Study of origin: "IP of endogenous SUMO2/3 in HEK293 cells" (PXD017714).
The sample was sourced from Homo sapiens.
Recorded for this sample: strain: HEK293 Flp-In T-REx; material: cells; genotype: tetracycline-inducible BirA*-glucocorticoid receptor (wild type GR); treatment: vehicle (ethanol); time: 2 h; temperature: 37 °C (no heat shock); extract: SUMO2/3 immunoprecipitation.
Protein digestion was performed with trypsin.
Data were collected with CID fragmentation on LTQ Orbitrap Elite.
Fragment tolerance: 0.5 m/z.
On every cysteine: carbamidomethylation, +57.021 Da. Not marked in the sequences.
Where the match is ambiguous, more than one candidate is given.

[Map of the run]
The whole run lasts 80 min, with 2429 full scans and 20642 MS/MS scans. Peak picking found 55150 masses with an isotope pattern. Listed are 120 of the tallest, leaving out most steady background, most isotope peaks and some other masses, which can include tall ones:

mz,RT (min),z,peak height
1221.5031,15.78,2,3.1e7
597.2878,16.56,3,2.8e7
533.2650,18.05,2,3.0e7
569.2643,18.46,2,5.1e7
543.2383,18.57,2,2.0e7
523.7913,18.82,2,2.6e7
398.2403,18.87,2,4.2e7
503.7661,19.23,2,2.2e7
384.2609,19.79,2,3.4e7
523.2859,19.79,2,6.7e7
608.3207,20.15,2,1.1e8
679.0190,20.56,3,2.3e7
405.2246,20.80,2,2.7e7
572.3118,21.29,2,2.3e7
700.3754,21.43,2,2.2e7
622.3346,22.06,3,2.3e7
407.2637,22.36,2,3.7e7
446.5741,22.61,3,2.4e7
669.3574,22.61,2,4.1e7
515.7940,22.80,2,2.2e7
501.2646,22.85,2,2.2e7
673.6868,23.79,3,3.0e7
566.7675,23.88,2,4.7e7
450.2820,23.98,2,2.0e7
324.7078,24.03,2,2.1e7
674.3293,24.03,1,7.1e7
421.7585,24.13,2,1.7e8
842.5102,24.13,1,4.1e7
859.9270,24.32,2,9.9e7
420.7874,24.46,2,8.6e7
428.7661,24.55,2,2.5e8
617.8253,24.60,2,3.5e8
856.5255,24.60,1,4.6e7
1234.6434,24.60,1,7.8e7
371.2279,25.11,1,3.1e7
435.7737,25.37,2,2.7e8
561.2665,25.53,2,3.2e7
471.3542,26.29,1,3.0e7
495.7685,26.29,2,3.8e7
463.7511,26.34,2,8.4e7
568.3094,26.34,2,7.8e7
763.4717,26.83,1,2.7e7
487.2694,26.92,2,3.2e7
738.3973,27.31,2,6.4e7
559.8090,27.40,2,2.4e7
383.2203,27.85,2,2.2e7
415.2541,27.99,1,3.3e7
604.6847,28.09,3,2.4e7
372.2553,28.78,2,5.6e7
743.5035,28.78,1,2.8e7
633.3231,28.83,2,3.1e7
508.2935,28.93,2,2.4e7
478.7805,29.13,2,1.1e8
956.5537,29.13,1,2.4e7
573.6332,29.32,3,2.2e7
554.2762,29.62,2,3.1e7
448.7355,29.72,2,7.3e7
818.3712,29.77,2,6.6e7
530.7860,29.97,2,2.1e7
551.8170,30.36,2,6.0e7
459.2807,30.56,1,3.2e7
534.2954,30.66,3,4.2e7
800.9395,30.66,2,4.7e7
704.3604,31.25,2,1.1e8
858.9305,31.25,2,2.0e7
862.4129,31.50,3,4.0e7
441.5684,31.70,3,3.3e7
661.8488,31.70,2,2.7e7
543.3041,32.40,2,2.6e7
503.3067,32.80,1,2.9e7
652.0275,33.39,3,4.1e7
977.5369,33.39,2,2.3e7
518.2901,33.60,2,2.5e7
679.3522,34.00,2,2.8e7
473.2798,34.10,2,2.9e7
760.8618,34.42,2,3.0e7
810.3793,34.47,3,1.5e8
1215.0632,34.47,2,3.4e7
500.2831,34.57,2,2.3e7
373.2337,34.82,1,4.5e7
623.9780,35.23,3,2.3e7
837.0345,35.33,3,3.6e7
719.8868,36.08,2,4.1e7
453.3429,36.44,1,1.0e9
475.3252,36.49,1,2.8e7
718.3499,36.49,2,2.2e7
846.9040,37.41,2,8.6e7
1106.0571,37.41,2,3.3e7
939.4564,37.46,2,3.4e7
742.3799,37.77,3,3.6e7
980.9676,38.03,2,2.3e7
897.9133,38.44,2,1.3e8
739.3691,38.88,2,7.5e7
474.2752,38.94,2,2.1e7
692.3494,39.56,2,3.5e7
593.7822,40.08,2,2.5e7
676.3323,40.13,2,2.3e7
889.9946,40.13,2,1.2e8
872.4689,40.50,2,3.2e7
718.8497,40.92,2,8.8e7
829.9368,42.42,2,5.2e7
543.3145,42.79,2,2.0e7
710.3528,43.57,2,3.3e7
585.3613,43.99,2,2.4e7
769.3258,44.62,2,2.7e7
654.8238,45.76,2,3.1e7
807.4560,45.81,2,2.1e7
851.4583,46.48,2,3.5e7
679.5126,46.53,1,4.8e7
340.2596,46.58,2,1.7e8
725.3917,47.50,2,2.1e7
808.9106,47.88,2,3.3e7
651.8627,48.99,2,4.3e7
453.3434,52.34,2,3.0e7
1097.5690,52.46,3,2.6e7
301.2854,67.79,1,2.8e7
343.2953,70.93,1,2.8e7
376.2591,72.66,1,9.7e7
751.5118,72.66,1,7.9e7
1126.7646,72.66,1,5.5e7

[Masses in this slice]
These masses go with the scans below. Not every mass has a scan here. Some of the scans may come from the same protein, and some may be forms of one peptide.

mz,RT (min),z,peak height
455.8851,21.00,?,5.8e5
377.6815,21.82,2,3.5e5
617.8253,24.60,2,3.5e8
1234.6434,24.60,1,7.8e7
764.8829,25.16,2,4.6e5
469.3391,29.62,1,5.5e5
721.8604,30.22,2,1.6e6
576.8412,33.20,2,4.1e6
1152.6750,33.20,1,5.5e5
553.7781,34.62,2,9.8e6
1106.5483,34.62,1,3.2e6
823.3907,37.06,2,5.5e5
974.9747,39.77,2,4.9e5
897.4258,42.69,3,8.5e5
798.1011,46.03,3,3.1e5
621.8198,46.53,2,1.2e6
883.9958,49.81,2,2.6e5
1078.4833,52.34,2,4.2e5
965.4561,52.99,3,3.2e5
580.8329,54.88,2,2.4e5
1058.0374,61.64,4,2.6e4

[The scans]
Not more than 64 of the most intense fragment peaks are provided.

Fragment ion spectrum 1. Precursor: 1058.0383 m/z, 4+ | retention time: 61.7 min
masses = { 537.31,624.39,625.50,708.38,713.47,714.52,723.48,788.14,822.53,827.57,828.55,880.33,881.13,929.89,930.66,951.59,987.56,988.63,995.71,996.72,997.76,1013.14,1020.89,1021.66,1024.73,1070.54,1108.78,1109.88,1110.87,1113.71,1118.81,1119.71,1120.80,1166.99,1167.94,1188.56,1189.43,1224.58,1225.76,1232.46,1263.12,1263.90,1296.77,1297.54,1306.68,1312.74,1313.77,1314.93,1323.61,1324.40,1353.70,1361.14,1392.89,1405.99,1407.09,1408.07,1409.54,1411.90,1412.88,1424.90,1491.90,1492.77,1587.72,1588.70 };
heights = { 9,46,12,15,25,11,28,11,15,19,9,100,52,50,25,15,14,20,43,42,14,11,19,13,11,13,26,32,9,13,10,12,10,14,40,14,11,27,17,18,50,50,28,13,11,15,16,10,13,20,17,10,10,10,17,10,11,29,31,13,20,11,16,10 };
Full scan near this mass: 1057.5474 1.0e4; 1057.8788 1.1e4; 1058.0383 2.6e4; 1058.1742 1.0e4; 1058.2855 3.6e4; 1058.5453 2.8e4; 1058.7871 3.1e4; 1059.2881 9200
Proposed peptide: no peptide assigned

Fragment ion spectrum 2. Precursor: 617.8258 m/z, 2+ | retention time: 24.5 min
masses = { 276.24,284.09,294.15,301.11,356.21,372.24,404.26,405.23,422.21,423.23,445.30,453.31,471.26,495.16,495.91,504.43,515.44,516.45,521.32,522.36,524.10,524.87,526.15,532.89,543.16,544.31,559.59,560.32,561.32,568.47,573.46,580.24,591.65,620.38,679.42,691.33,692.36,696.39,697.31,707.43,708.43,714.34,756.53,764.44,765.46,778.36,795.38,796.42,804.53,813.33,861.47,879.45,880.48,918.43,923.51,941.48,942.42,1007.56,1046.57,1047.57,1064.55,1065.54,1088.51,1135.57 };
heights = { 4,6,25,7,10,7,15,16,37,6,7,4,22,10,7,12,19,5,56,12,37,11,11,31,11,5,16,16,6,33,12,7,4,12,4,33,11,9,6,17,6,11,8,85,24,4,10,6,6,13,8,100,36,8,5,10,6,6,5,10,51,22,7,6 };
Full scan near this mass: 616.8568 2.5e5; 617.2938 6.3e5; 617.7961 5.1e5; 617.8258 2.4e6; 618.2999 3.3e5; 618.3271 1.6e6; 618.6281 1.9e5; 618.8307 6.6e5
Proposed peptide: VAGQDGSVVQFK (confidence 0.99)
Source protein: Small ubiquitin-related modifier 2 (SUMO2, P61956) (or a close relative)
Interpreted peaks:
ion	m/z
y2-18	276.24
y2	294.15
b4	356.21
y3-18	404.26
y3-17	405.23
y3	422.21
y3 13C	423.23
b5-18	453.31
b5	471.26
y9(2+)	504.43
y4	521.32
y4 13C	522.36
y10(2+)	532.89
y11(2+)	568.47
y5	620.38
b8-18	696.39
y6	707.43
y6 13C	708.43
b8	714.34
y7	764.44
y7 13C	765.46
b9-18	795.38
b9	813.33
y8-18	861.47
y8	879.45
y8 13C	880.48
b10-18	923.51
b10	941.48
b10 13C	942.42
y9	1007.56
y10-18	1046.57
y10-17	1047.57
y10	1064.55
y10 13C	1065.54
b11	1088.51
y11	1135.57

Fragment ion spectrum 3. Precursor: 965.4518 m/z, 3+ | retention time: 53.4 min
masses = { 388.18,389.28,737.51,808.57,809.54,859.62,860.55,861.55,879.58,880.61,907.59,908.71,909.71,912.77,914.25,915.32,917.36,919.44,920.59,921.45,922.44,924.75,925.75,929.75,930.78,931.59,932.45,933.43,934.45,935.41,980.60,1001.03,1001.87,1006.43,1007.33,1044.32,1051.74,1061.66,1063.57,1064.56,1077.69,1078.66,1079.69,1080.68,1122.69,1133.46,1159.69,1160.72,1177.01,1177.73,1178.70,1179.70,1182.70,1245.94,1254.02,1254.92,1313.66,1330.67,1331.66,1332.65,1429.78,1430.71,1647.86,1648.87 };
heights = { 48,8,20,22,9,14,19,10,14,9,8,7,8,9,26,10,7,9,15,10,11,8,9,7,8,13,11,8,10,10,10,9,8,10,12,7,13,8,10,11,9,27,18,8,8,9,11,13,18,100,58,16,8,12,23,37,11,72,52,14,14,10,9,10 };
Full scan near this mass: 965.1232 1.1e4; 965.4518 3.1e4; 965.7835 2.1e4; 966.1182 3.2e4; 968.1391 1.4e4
Proposed peptide: IGYNPDTVAFVPISGWNGDNM(ox)LEPSAN (confidence 0.85)
Source protein: Elongation factor 1-alpha 1 (EEF1A1, P68104) (or a close relative)
Interpreted peaks:
ion	m/z
y4	388.18
y4 13C	389.28
b16(2+)	859.62
b8	860.55
b8 13C	861.55
b17-18(2+)	907.59
b9	931.59
y9	1006.43
b10-17	1061.66
y10	1063.57
b10	1078.66
b10 13C	1079.69
b21(2+)	1133.46
b11-18	1159.69
b11-17	1160.72
b11	1177.73
b11 13C	1178.70

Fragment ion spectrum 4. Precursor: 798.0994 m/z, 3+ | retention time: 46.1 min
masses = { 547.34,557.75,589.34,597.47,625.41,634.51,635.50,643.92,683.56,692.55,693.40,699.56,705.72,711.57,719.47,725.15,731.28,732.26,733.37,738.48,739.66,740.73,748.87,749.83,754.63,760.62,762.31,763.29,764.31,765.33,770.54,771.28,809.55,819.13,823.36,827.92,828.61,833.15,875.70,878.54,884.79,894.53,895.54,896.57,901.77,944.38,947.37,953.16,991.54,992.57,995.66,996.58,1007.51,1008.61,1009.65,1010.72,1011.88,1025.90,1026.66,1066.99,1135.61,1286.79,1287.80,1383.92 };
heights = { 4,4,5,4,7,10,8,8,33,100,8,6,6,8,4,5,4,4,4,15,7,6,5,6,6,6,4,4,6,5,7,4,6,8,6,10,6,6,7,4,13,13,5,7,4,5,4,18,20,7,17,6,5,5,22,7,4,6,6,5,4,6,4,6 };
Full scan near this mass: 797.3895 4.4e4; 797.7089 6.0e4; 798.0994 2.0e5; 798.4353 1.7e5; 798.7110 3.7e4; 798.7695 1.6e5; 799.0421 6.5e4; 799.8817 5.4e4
Proposed peptide: LFNLHLASLPPGHTLFSGISDR (confidence 0.99)
Source protein: DNA-directed RNA polymerase III subunit RPC5 (POLR3E, Q9NVU0)
Interpreted peaks:
ion	m/z
y5	547.34
b5	625.41
y6	634.51
y12(2+)	643.92
y13-18(2+)	683.56
y13(2+)	692.55
b13(2+)	699.56
b6	738.48
b6 13C	739.66
b7	809.55
y16(2+)	827.92
b8-18	878.54
y17(2+)	884.79
y8	894.53
y8 13C	895.54
b8	896.57
y18(2+)	953.16
b9-18	991.54
y9	995.66
y9 13C	996.58
b9 or y19(2+)	1009.65
y12	1286.79
y12 13C	1287.80

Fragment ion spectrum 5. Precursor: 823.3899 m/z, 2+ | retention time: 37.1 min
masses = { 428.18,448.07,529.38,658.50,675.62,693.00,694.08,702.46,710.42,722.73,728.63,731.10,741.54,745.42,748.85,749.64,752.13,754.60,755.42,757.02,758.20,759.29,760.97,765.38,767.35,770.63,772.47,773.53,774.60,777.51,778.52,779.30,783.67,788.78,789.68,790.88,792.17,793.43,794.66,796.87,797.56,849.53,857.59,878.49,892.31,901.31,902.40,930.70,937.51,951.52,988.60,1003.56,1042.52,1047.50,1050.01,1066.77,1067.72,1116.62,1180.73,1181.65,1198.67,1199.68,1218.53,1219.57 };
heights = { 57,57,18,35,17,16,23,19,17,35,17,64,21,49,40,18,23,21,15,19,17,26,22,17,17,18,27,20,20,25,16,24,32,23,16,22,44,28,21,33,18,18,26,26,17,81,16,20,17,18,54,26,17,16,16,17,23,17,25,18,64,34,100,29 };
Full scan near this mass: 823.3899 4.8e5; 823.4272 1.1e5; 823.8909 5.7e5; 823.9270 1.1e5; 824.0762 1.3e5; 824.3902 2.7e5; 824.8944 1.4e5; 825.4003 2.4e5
Proposed peptide: FDGQPINETDTPAQL (confidence 0.80)
Source protein: Small ubiquitin-related modifier 2 (SUMO2, P61956) (or a close relative), if the peptide is right
Interpreted peaks:
ion	m/z
y4	428.18
b4	448.07
y5	529.38
b6	658.50
y7	745.42
b7	772.47
b8	901.31
b8 13C	902.40
y9	988.60
y11	1198.67
y11 13C	1199.68
b11	1218.53
b11 13C	1219.57

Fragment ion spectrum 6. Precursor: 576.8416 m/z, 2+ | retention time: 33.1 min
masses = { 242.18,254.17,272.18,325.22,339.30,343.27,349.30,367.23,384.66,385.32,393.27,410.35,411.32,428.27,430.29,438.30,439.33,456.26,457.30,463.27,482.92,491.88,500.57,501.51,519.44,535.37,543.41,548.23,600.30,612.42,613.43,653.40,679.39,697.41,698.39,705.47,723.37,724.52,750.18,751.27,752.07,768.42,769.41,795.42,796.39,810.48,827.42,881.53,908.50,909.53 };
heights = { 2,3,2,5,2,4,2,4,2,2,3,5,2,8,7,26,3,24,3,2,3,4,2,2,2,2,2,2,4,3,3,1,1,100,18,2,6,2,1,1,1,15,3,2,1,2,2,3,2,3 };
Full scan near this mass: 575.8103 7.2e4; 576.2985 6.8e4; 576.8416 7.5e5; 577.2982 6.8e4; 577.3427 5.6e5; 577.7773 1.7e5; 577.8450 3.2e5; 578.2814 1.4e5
Proposed peptide: GLTLAPGLSPAR (confidence 0.90)
Interpreted peaks:
ion	m/z
b3-18	254.17
b3	272.18
y3-18	325.22
y3	343.27
y7(2+)	349.30
b4-18	367.23
b4	385.32
a5	428.27
y4	430.29
b5-18	438.30
b5-18 13C	439.33
b5	456.26
b5 13C	457.30
y10(2+)	491.88
y5	543.41
y6	600.30
y7	697.41
y7 13C	698.39
b8	723.37
b8 13C	724.52
y8	768.42
y8 13C	769.41
b9	810.48
y9	881.53

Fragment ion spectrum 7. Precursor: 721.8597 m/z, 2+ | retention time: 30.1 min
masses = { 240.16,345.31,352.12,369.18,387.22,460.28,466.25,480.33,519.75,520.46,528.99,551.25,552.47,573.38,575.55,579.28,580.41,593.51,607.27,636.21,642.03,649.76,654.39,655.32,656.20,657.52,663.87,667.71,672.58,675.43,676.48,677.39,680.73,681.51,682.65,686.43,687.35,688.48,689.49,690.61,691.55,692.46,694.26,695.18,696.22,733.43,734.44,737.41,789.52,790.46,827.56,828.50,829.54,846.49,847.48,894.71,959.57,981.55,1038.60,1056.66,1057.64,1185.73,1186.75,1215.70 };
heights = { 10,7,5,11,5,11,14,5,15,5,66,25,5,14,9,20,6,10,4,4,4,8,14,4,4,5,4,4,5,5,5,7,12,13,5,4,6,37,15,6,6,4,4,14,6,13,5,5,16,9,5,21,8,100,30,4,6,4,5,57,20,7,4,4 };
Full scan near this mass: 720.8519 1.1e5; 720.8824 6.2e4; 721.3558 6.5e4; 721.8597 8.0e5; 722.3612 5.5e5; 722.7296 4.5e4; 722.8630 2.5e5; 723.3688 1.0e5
Proposed peptide: EQEPIGTDLDAVR (confidence 0.99)
Source protein: Myb-related protein B (MYBL2, P10244)
Interpreted peaks:
ion	m/z
b2-18	240.16
y3	345.31
b3-18	369.18
b3	387.22
y4	460.28
b4-18	466.25
y9(2+)	480.33
y10(2+)	528.99
y5	573.38
b5-18	579.28
y11(2+)	593.51
b6	654.39
b6 13C	655.32
y12(2+)	657.52
y6	688.48
y6 13C	689.49
b7-18	737.41
y7	789.52
y7 13C	790.46
y8-18	828.50
y8-18 13C	829.54
y8	846.49
y8 13C	847.48
y9	959.57
y10-18	1038.60
y10	1056.66
y10 13C	1057.64
y11	1185.73
y11 13C	1186.75

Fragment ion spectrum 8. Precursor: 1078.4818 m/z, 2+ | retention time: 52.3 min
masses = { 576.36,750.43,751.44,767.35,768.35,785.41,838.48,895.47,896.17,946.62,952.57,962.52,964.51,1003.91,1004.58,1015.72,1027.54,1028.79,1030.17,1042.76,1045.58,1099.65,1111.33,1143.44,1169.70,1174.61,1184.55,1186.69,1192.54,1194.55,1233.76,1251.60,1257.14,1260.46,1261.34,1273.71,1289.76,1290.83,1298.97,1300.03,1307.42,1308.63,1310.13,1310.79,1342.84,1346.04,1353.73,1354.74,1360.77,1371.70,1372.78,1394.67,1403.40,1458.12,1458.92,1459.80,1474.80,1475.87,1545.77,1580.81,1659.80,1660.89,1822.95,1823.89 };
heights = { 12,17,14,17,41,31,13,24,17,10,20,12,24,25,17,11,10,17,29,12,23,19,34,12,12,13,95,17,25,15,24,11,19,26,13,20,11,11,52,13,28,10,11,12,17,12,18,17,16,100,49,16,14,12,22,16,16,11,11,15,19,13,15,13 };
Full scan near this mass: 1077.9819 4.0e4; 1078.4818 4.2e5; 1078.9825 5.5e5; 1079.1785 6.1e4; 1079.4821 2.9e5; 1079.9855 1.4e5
Proposed peptide: GIYYNSSPYFDSWGQGTTL (confidence 0.99)
Interpreted peaks:
ion	m/z
y6	576.36
b7-18	767.35
b7-17	768.35
b7	785.41
y9	964.51
b9-18	1027.54
b9	1045.58
y10	1111.33
b10-18	1174.61
b10	1192.54
b11-18	1289.76
y12-18	1353.73
y12-18 13C	1354.74
y12	1371.70
y12 13C	1372.78
b12	1394.67
y13	1458.92
y13 13C	1459.80
y14	1545.77
b13	1580.81
y15	1659.80
y15 13C	1660.89
y16 or b16	1822.95

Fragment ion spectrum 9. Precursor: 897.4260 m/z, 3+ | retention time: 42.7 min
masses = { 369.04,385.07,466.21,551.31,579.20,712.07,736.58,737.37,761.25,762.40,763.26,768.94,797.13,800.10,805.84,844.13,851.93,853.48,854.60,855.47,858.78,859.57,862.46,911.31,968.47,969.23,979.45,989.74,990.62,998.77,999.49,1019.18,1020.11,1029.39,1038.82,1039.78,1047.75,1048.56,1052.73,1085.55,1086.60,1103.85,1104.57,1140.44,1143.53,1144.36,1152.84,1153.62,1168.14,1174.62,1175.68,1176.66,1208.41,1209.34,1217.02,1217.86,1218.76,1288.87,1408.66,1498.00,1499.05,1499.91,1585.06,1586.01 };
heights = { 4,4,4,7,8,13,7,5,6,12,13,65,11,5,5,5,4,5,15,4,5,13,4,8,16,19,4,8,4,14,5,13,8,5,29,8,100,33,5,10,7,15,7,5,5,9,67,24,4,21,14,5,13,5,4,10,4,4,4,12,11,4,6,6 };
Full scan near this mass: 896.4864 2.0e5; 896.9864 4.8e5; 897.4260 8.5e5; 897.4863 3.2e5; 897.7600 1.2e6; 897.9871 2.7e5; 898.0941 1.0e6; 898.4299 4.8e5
Proposed peptide: EQEPIGTDLDAVRT(ph)PEPLEEFPK (confidence 0.85)
Source protein: Myb-related protein B (MYBL2, P10244)
Interpreted peaks:
ion	m/z
b4-18	466.21
b5-18	579.20
y11(2+)	712.07
y12(2+)	761.25
y6	762.40
y20(3+)	768.94
y13(2+)	797.13
b15(2+)	851.93
b8-17	853.48
y14(2+) or y22(3+)	854.60
y7	859.57
y16(2+)	968.47
y18-98(2+)	998.77
y17(2+)	1019.18
y18(2+)	1047.75
y9	1085.55
y9 13C	1086.60
y20-98(2+) or y19(2+)	1103.85
y20-18(2+)	1143.53
y20(2+)	1152.84
y21-98(2+)	1168.14
y21(2+)	1217.02

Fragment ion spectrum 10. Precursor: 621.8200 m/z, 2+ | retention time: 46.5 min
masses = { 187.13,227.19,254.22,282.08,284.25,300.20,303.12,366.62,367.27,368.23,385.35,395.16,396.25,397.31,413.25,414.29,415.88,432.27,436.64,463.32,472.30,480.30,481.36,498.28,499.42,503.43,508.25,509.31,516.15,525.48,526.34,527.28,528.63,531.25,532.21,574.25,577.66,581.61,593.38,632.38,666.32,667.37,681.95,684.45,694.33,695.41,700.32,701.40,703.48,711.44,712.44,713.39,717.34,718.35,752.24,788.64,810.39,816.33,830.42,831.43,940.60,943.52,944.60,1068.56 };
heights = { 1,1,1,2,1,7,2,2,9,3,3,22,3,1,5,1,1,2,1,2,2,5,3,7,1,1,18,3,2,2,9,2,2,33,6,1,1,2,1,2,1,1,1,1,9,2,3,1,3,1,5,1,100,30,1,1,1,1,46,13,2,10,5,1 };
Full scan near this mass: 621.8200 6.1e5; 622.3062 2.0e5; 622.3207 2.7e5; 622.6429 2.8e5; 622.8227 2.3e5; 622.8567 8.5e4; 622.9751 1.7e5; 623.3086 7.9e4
Proposed peptide: PEGELDADLRK (confidence 0.95)
Source protein: Titin (TTN, Q8WZ42)
Interpreted peaks:
ion	m/z
a4	385.35
b4-18	395.16
b4-18 13C	396.25
b4	413.25
b4 13C	414.29
y8(2+)	480.30
a5	498.28
b5-18	508.25
b5-18 13C	509.31
b5	526.34
b5 13C	527.28
y4	531.25
y4 13C	532.21
b7-18	694.33
b7-18 13C	695.41
y6-17	700.32
y6-17 13C	701.40
b7	712.44
b7 13C	713.39
y6	717.34
y6 13C	718.35
y7	830.42
y7 13C	831.43

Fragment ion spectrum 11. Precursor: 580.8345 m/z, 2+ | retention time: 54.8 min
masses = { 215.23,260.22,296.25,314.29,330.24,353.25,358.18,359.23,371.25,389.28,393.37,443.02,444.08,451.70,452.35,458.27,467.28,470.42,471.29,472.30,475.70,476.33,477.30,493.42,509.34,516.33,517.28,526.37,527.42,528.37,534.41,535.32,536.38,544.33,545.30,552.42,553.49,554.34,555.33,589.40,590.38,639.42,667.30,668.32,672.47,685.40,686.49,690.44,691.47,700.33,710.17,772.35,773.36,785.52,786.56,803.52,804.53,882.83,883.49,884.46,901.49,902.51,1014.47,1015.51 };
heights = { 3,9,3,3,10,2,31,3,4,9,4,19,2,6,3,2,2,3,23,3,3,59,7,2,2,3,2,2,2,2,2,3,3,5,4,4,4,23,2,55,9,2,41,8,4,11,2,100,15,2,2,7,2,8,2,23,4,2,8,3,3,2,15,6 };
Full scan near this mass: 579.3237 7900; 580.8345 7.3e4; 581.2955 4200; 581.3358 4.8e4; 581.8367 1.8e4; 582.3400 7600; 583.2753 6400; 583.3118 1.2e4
Proposed peptide: (pyro)-QFVLTLSELK (confidence 0.99)
Source protein: DNA-directed RNA polymerase III subunit RPC5 (POLR3E, Q9NVU0)
Interpreted peaks:
ion	m/z
y2	260.22
a3	330.24
b3	358.18
b3 13C	359.23
y3-18	371.25
y3	389.28
y8-18(2+)	443.02
b4	471.29
b4 13C	472.30
y4	476.33
y4 13C	477.30
a5	544.33
b5-18	554.34
y5	589.40
y5 13C	590.38
y6-18	672.47
b6	685.40
b6 13C	686.49
y6	690.44
y6 13C	691.47
b7	772.35
b7 13C	773.36
y7-18	785.52
y7	803.52
y7 13C	804.53
b8-18	883.49
b8	901.49
b9	1014.47
b9 13C	1015.51

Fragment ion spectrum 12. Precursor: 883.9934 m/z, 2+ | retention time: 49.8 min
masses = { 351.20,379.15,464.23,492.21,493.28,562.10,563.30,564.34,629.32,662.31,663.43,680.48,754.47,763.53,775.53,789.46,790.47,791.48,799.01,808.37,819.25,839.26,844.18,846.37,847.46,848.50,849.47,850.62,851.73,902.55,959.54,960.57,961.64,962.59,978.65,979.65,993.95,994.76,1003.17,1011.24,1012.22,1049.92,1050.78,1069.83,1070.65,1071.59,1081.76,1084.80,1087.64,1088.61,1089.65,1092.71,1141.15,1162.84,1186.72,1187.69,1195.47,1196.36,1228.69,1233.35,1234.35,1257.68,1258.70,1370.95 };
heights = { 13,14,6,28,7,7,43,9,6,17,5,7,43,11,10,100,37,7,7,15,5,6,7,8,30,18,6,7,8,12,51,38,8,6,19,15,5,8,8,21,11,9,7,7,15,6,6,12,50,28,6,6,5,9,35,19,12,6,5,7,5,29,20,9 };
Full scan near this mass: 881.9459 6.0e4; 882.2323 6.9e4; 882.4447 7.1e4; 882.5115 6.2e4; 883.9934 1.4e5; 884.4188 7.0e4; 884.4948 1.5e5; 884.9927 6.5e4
Proposed peptide: EPGLLAVQGLPEGLAFR (confidence 0.99)
Source protein: General transcription factor II-I repeat domain-containing protein 1 (GTF2IRD1, Q9UHL9)
Interpreted peaks:
ion	m/z
b4-18	379.15
b5-18	492.21
y5 or b6-18	563.30
y12(2+)	629.32
b7-18	662.31
b7	680.48
y7	789.46
y7 13C	790.47
b8	808.37
b9-18	847.46
y8	902.55
y9	959.54
y9 13C	960.57
b10	978.65
b10 13C	979.65
y10-17	1070.65
y10-17 13C	1071.59
y10	1087.64
y10 13C	1088.61
y11	1186.72
y12	1257.68
y12 13C	1258.70
y13	1370.95

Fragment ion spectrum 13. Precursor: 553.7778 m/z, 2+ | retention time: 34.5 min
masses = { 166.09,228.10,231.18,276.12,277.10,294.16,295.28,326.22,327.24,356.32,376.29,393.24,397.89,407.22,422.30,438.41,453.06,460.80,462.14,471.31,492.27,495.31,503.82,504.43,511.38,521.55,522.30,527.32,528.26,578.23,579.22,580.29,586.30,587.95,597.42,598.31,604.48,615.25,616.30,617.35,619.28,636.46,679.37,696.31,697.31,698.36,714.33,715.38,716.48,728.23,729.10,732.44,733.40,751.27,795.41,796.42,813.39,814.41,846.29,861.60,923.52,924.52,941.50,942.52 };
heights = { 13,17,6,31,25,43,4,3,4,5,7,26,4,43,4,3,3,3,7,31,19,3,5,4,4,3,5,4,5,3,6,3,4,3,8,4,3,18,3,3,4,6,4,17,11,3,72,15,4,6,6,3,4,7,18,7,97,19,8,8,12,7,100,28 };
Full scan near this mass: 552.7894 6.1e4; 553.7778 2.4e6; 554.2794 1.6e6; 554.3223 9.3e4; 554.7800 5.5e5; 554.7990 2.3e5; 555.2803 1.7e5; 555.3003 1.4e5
Compared with scan 2, the neutral mass is about 128.10 Da lighter. Shared peaks include that scan's b4, b5, b8, b9 and b10. Shifted by that mass: scan 2's y2 to 166.09 (y1 here), y3 to 294.16 (y2 here), y4 to 393.24 (y3 here), y5 to 492.27 (y4 here), y6 to 579.22 (y5 here).
Proposed peptide: VAGQDGSVVQF (confidence 0.99)
Source protein: Small ubiquitin-related modifier 2 (SUMO2, P61956) (or a close relative)
Interpreted peaks:
ion	m/z
y1	166.09
b3	228.10
y2-18	276.12
y2	294.16
b4	356.32
y3	393.24
b5	471.31
y4	492.27
b6	528.26
y5	579.22
y5 13C	580.29
b7	615.25
b7 13C	616.30
y6-17	619.28
y6	636.46
b8-18	696.31
b8	714.33
b8 13C	715.38
y7-18	733.40
y7	751.27
b9-18	795.41
b9	813.39
b9 13C	814.41
b10-18	923.52
b10	941.50
b10 13C	942.52

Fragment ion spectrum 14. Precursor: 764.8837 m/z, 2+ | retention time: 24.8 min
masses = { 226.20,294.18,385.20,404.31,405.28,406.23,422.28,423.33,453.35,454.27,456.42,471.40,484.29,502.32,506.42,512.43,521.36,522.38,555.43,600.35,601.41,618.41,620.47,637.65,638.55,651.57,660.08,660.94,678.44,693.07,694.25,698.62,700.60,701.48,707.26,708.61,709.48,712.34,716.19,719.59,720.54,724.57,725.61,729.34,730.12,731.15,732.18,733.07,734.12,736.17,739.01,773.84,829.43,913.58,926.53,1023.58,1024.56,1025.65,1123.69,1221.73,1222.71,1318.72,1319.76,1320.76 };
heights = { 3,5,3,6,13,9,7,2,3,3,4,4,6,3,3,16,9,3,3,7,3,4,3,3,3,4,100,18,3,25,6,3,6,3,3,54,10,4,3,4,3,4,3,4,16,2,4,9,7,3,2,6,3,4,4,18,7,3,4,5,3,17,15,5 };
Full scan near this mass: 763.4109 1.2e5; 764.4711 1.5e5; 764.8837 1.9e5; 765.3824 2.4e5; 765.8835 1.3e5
Proposed peptide: LPPPTPPGPPGDACR (confidence 0.99)
Source protein: Protein lin-37 homolog (LIN37, Q96GY3)
Interpreted peaks:
ion	m/z
b4	405.28
y3	406.23
b5	506.42
y10(2+)	512.43
y4	521.36
y4 13C	522.38
y13(2+)	660.08
b7	700.60
b7 13C	701.48
y14(2+)	708.61
y8	829.43
y9	926.53
y10	1023.58
y10 13C	1024.56
b12	1123.69
y12	1221.73
y12 13C	1222.71
y13	1318.72
y13 13C	1319.76

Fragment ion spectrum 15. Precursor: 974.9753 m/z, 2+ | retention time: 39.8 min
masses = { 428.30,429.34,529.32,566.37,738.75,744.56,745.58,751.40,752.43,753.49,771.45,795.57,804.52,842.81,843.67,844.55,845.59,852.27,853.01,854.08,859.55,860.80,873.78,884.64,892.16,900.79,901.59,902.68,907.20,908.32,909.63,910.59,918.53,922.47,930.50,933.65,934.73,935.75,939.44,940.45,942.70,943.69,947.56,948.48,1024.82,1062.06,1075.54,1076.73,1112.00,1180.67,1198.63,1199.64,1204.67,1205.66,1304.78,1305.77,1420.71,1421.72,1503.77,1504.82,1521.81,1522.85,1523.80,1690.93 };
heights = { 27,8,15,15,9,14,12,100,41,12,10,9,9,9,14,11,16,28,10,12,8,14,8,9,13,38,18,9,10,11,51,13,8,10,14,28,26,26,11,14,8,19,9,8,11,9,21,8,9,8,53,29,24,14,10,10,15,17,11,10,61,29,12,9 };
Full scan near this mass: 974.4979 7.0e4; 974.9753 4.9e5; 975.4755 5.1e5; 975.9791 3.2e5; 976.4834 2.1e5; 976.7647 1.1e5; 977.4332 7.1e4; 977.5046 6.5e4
Proposed peptide: FRFDGQPINETDTPAQL (confidence 0.99)
Source protein: Small ubiquitin-related modifier 2 (SUMO2, P61956) (or a close relative)
Interpreted peaks:
ion	m/z
y4	428.30
y4 13C	429.34
y5	529.32
b4	566.37
b6	751.40
b6 13C	752.43
b15(2+)	845.59
b16(2+)	909.63
b9	1075.54
b9 13C	1076.73
y11-18	1180.67
y11	1198.63
y11 13C	1199.64
b10	1204.67
b10 13C	1205.66
b11	1305.77
b12	1420.71
b12 13C	1421.72
b13-18	1503.77
b13-18 13C	1504.82
b13	1521.81
b13 13C	1522.85

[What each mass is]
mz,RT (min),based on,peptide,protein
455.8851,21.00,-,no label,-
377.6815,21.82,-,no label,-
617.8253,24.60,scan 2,VAGQDGSVVQFK,SUMO2 (or a close relative)
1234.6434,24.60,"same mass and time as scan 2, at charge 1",VAGQDGSVVQFK,SUMO2 (or a close relative)
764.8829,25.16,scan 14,LPPPTPPGPPGDACR,LIN37
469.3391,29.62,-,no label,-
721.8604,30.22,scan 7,EQEPIGTDLDAVR,MYBL2
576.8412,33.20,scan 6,GLTLAPGLSPAR,-
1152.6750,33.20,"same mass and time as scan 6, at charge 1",GLTLAPGLSPAR,-
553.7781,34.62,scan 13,VAGQDGSVVQF,SUMO2 (or a close relative)
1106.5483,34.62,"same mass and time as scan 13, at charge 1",VAGQDGSVVQF,SUMO2 (or a close relative)
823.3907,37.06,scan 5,FDGQPINETDTPAQL (uncertain),"SUMO2 (or a close relative), if the peptide is right"
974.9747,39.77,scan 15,FRFDGQPINETDTPAQL,SUMO2 (or a close relative)
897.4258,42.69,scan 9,EQEPIGTDLDAVRT(ph)PEPLEEFPK,MYBL2
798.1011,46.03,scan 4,LFNLHLASLPPGHTLFSGISDR,POLR3E
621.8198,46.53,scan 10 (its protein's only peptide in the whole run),PEGELDADLRK,TTN (rests on one peptide)
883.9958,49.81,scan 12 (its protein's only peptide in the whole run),EPGLLAVQGLPEGLAFR,GTF2IRD1 (rests on one peptide)
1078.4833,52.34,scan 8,GIYYNSSPYFDSWGQGTTL,-
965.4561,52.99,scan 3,IGYNPDTVAFVPISGWNGDNM(ox)LEPSAN,EEF1A1 (or a close relative)
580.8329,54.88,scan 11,(pyro)-QFVLTLSELK,POLR3E
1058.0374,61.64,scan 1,no label,-

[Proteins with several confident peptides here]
- Scans 2, 13 and 15: 3 peptides of Small ubiquitin-related modifier 2 (SUMO2, P61956). These scans cover residues 22-33 and 60-76 of its 95 residues. Each could also come from a close relative. Scan 5 may belong here too.
- Scans 4 and 11: 2 peptides of DNA-directed RNA polymerase III subunit RPC5 (POLR3E, Q9NVU0). These scans cover residues 573-582 and 584-605 of its 708 residues.
- Scans 7 and 9: 2 peptides of Myb-related protein B (MYBL2, P10244). These scans cover residues 253-275 of its 700 residues.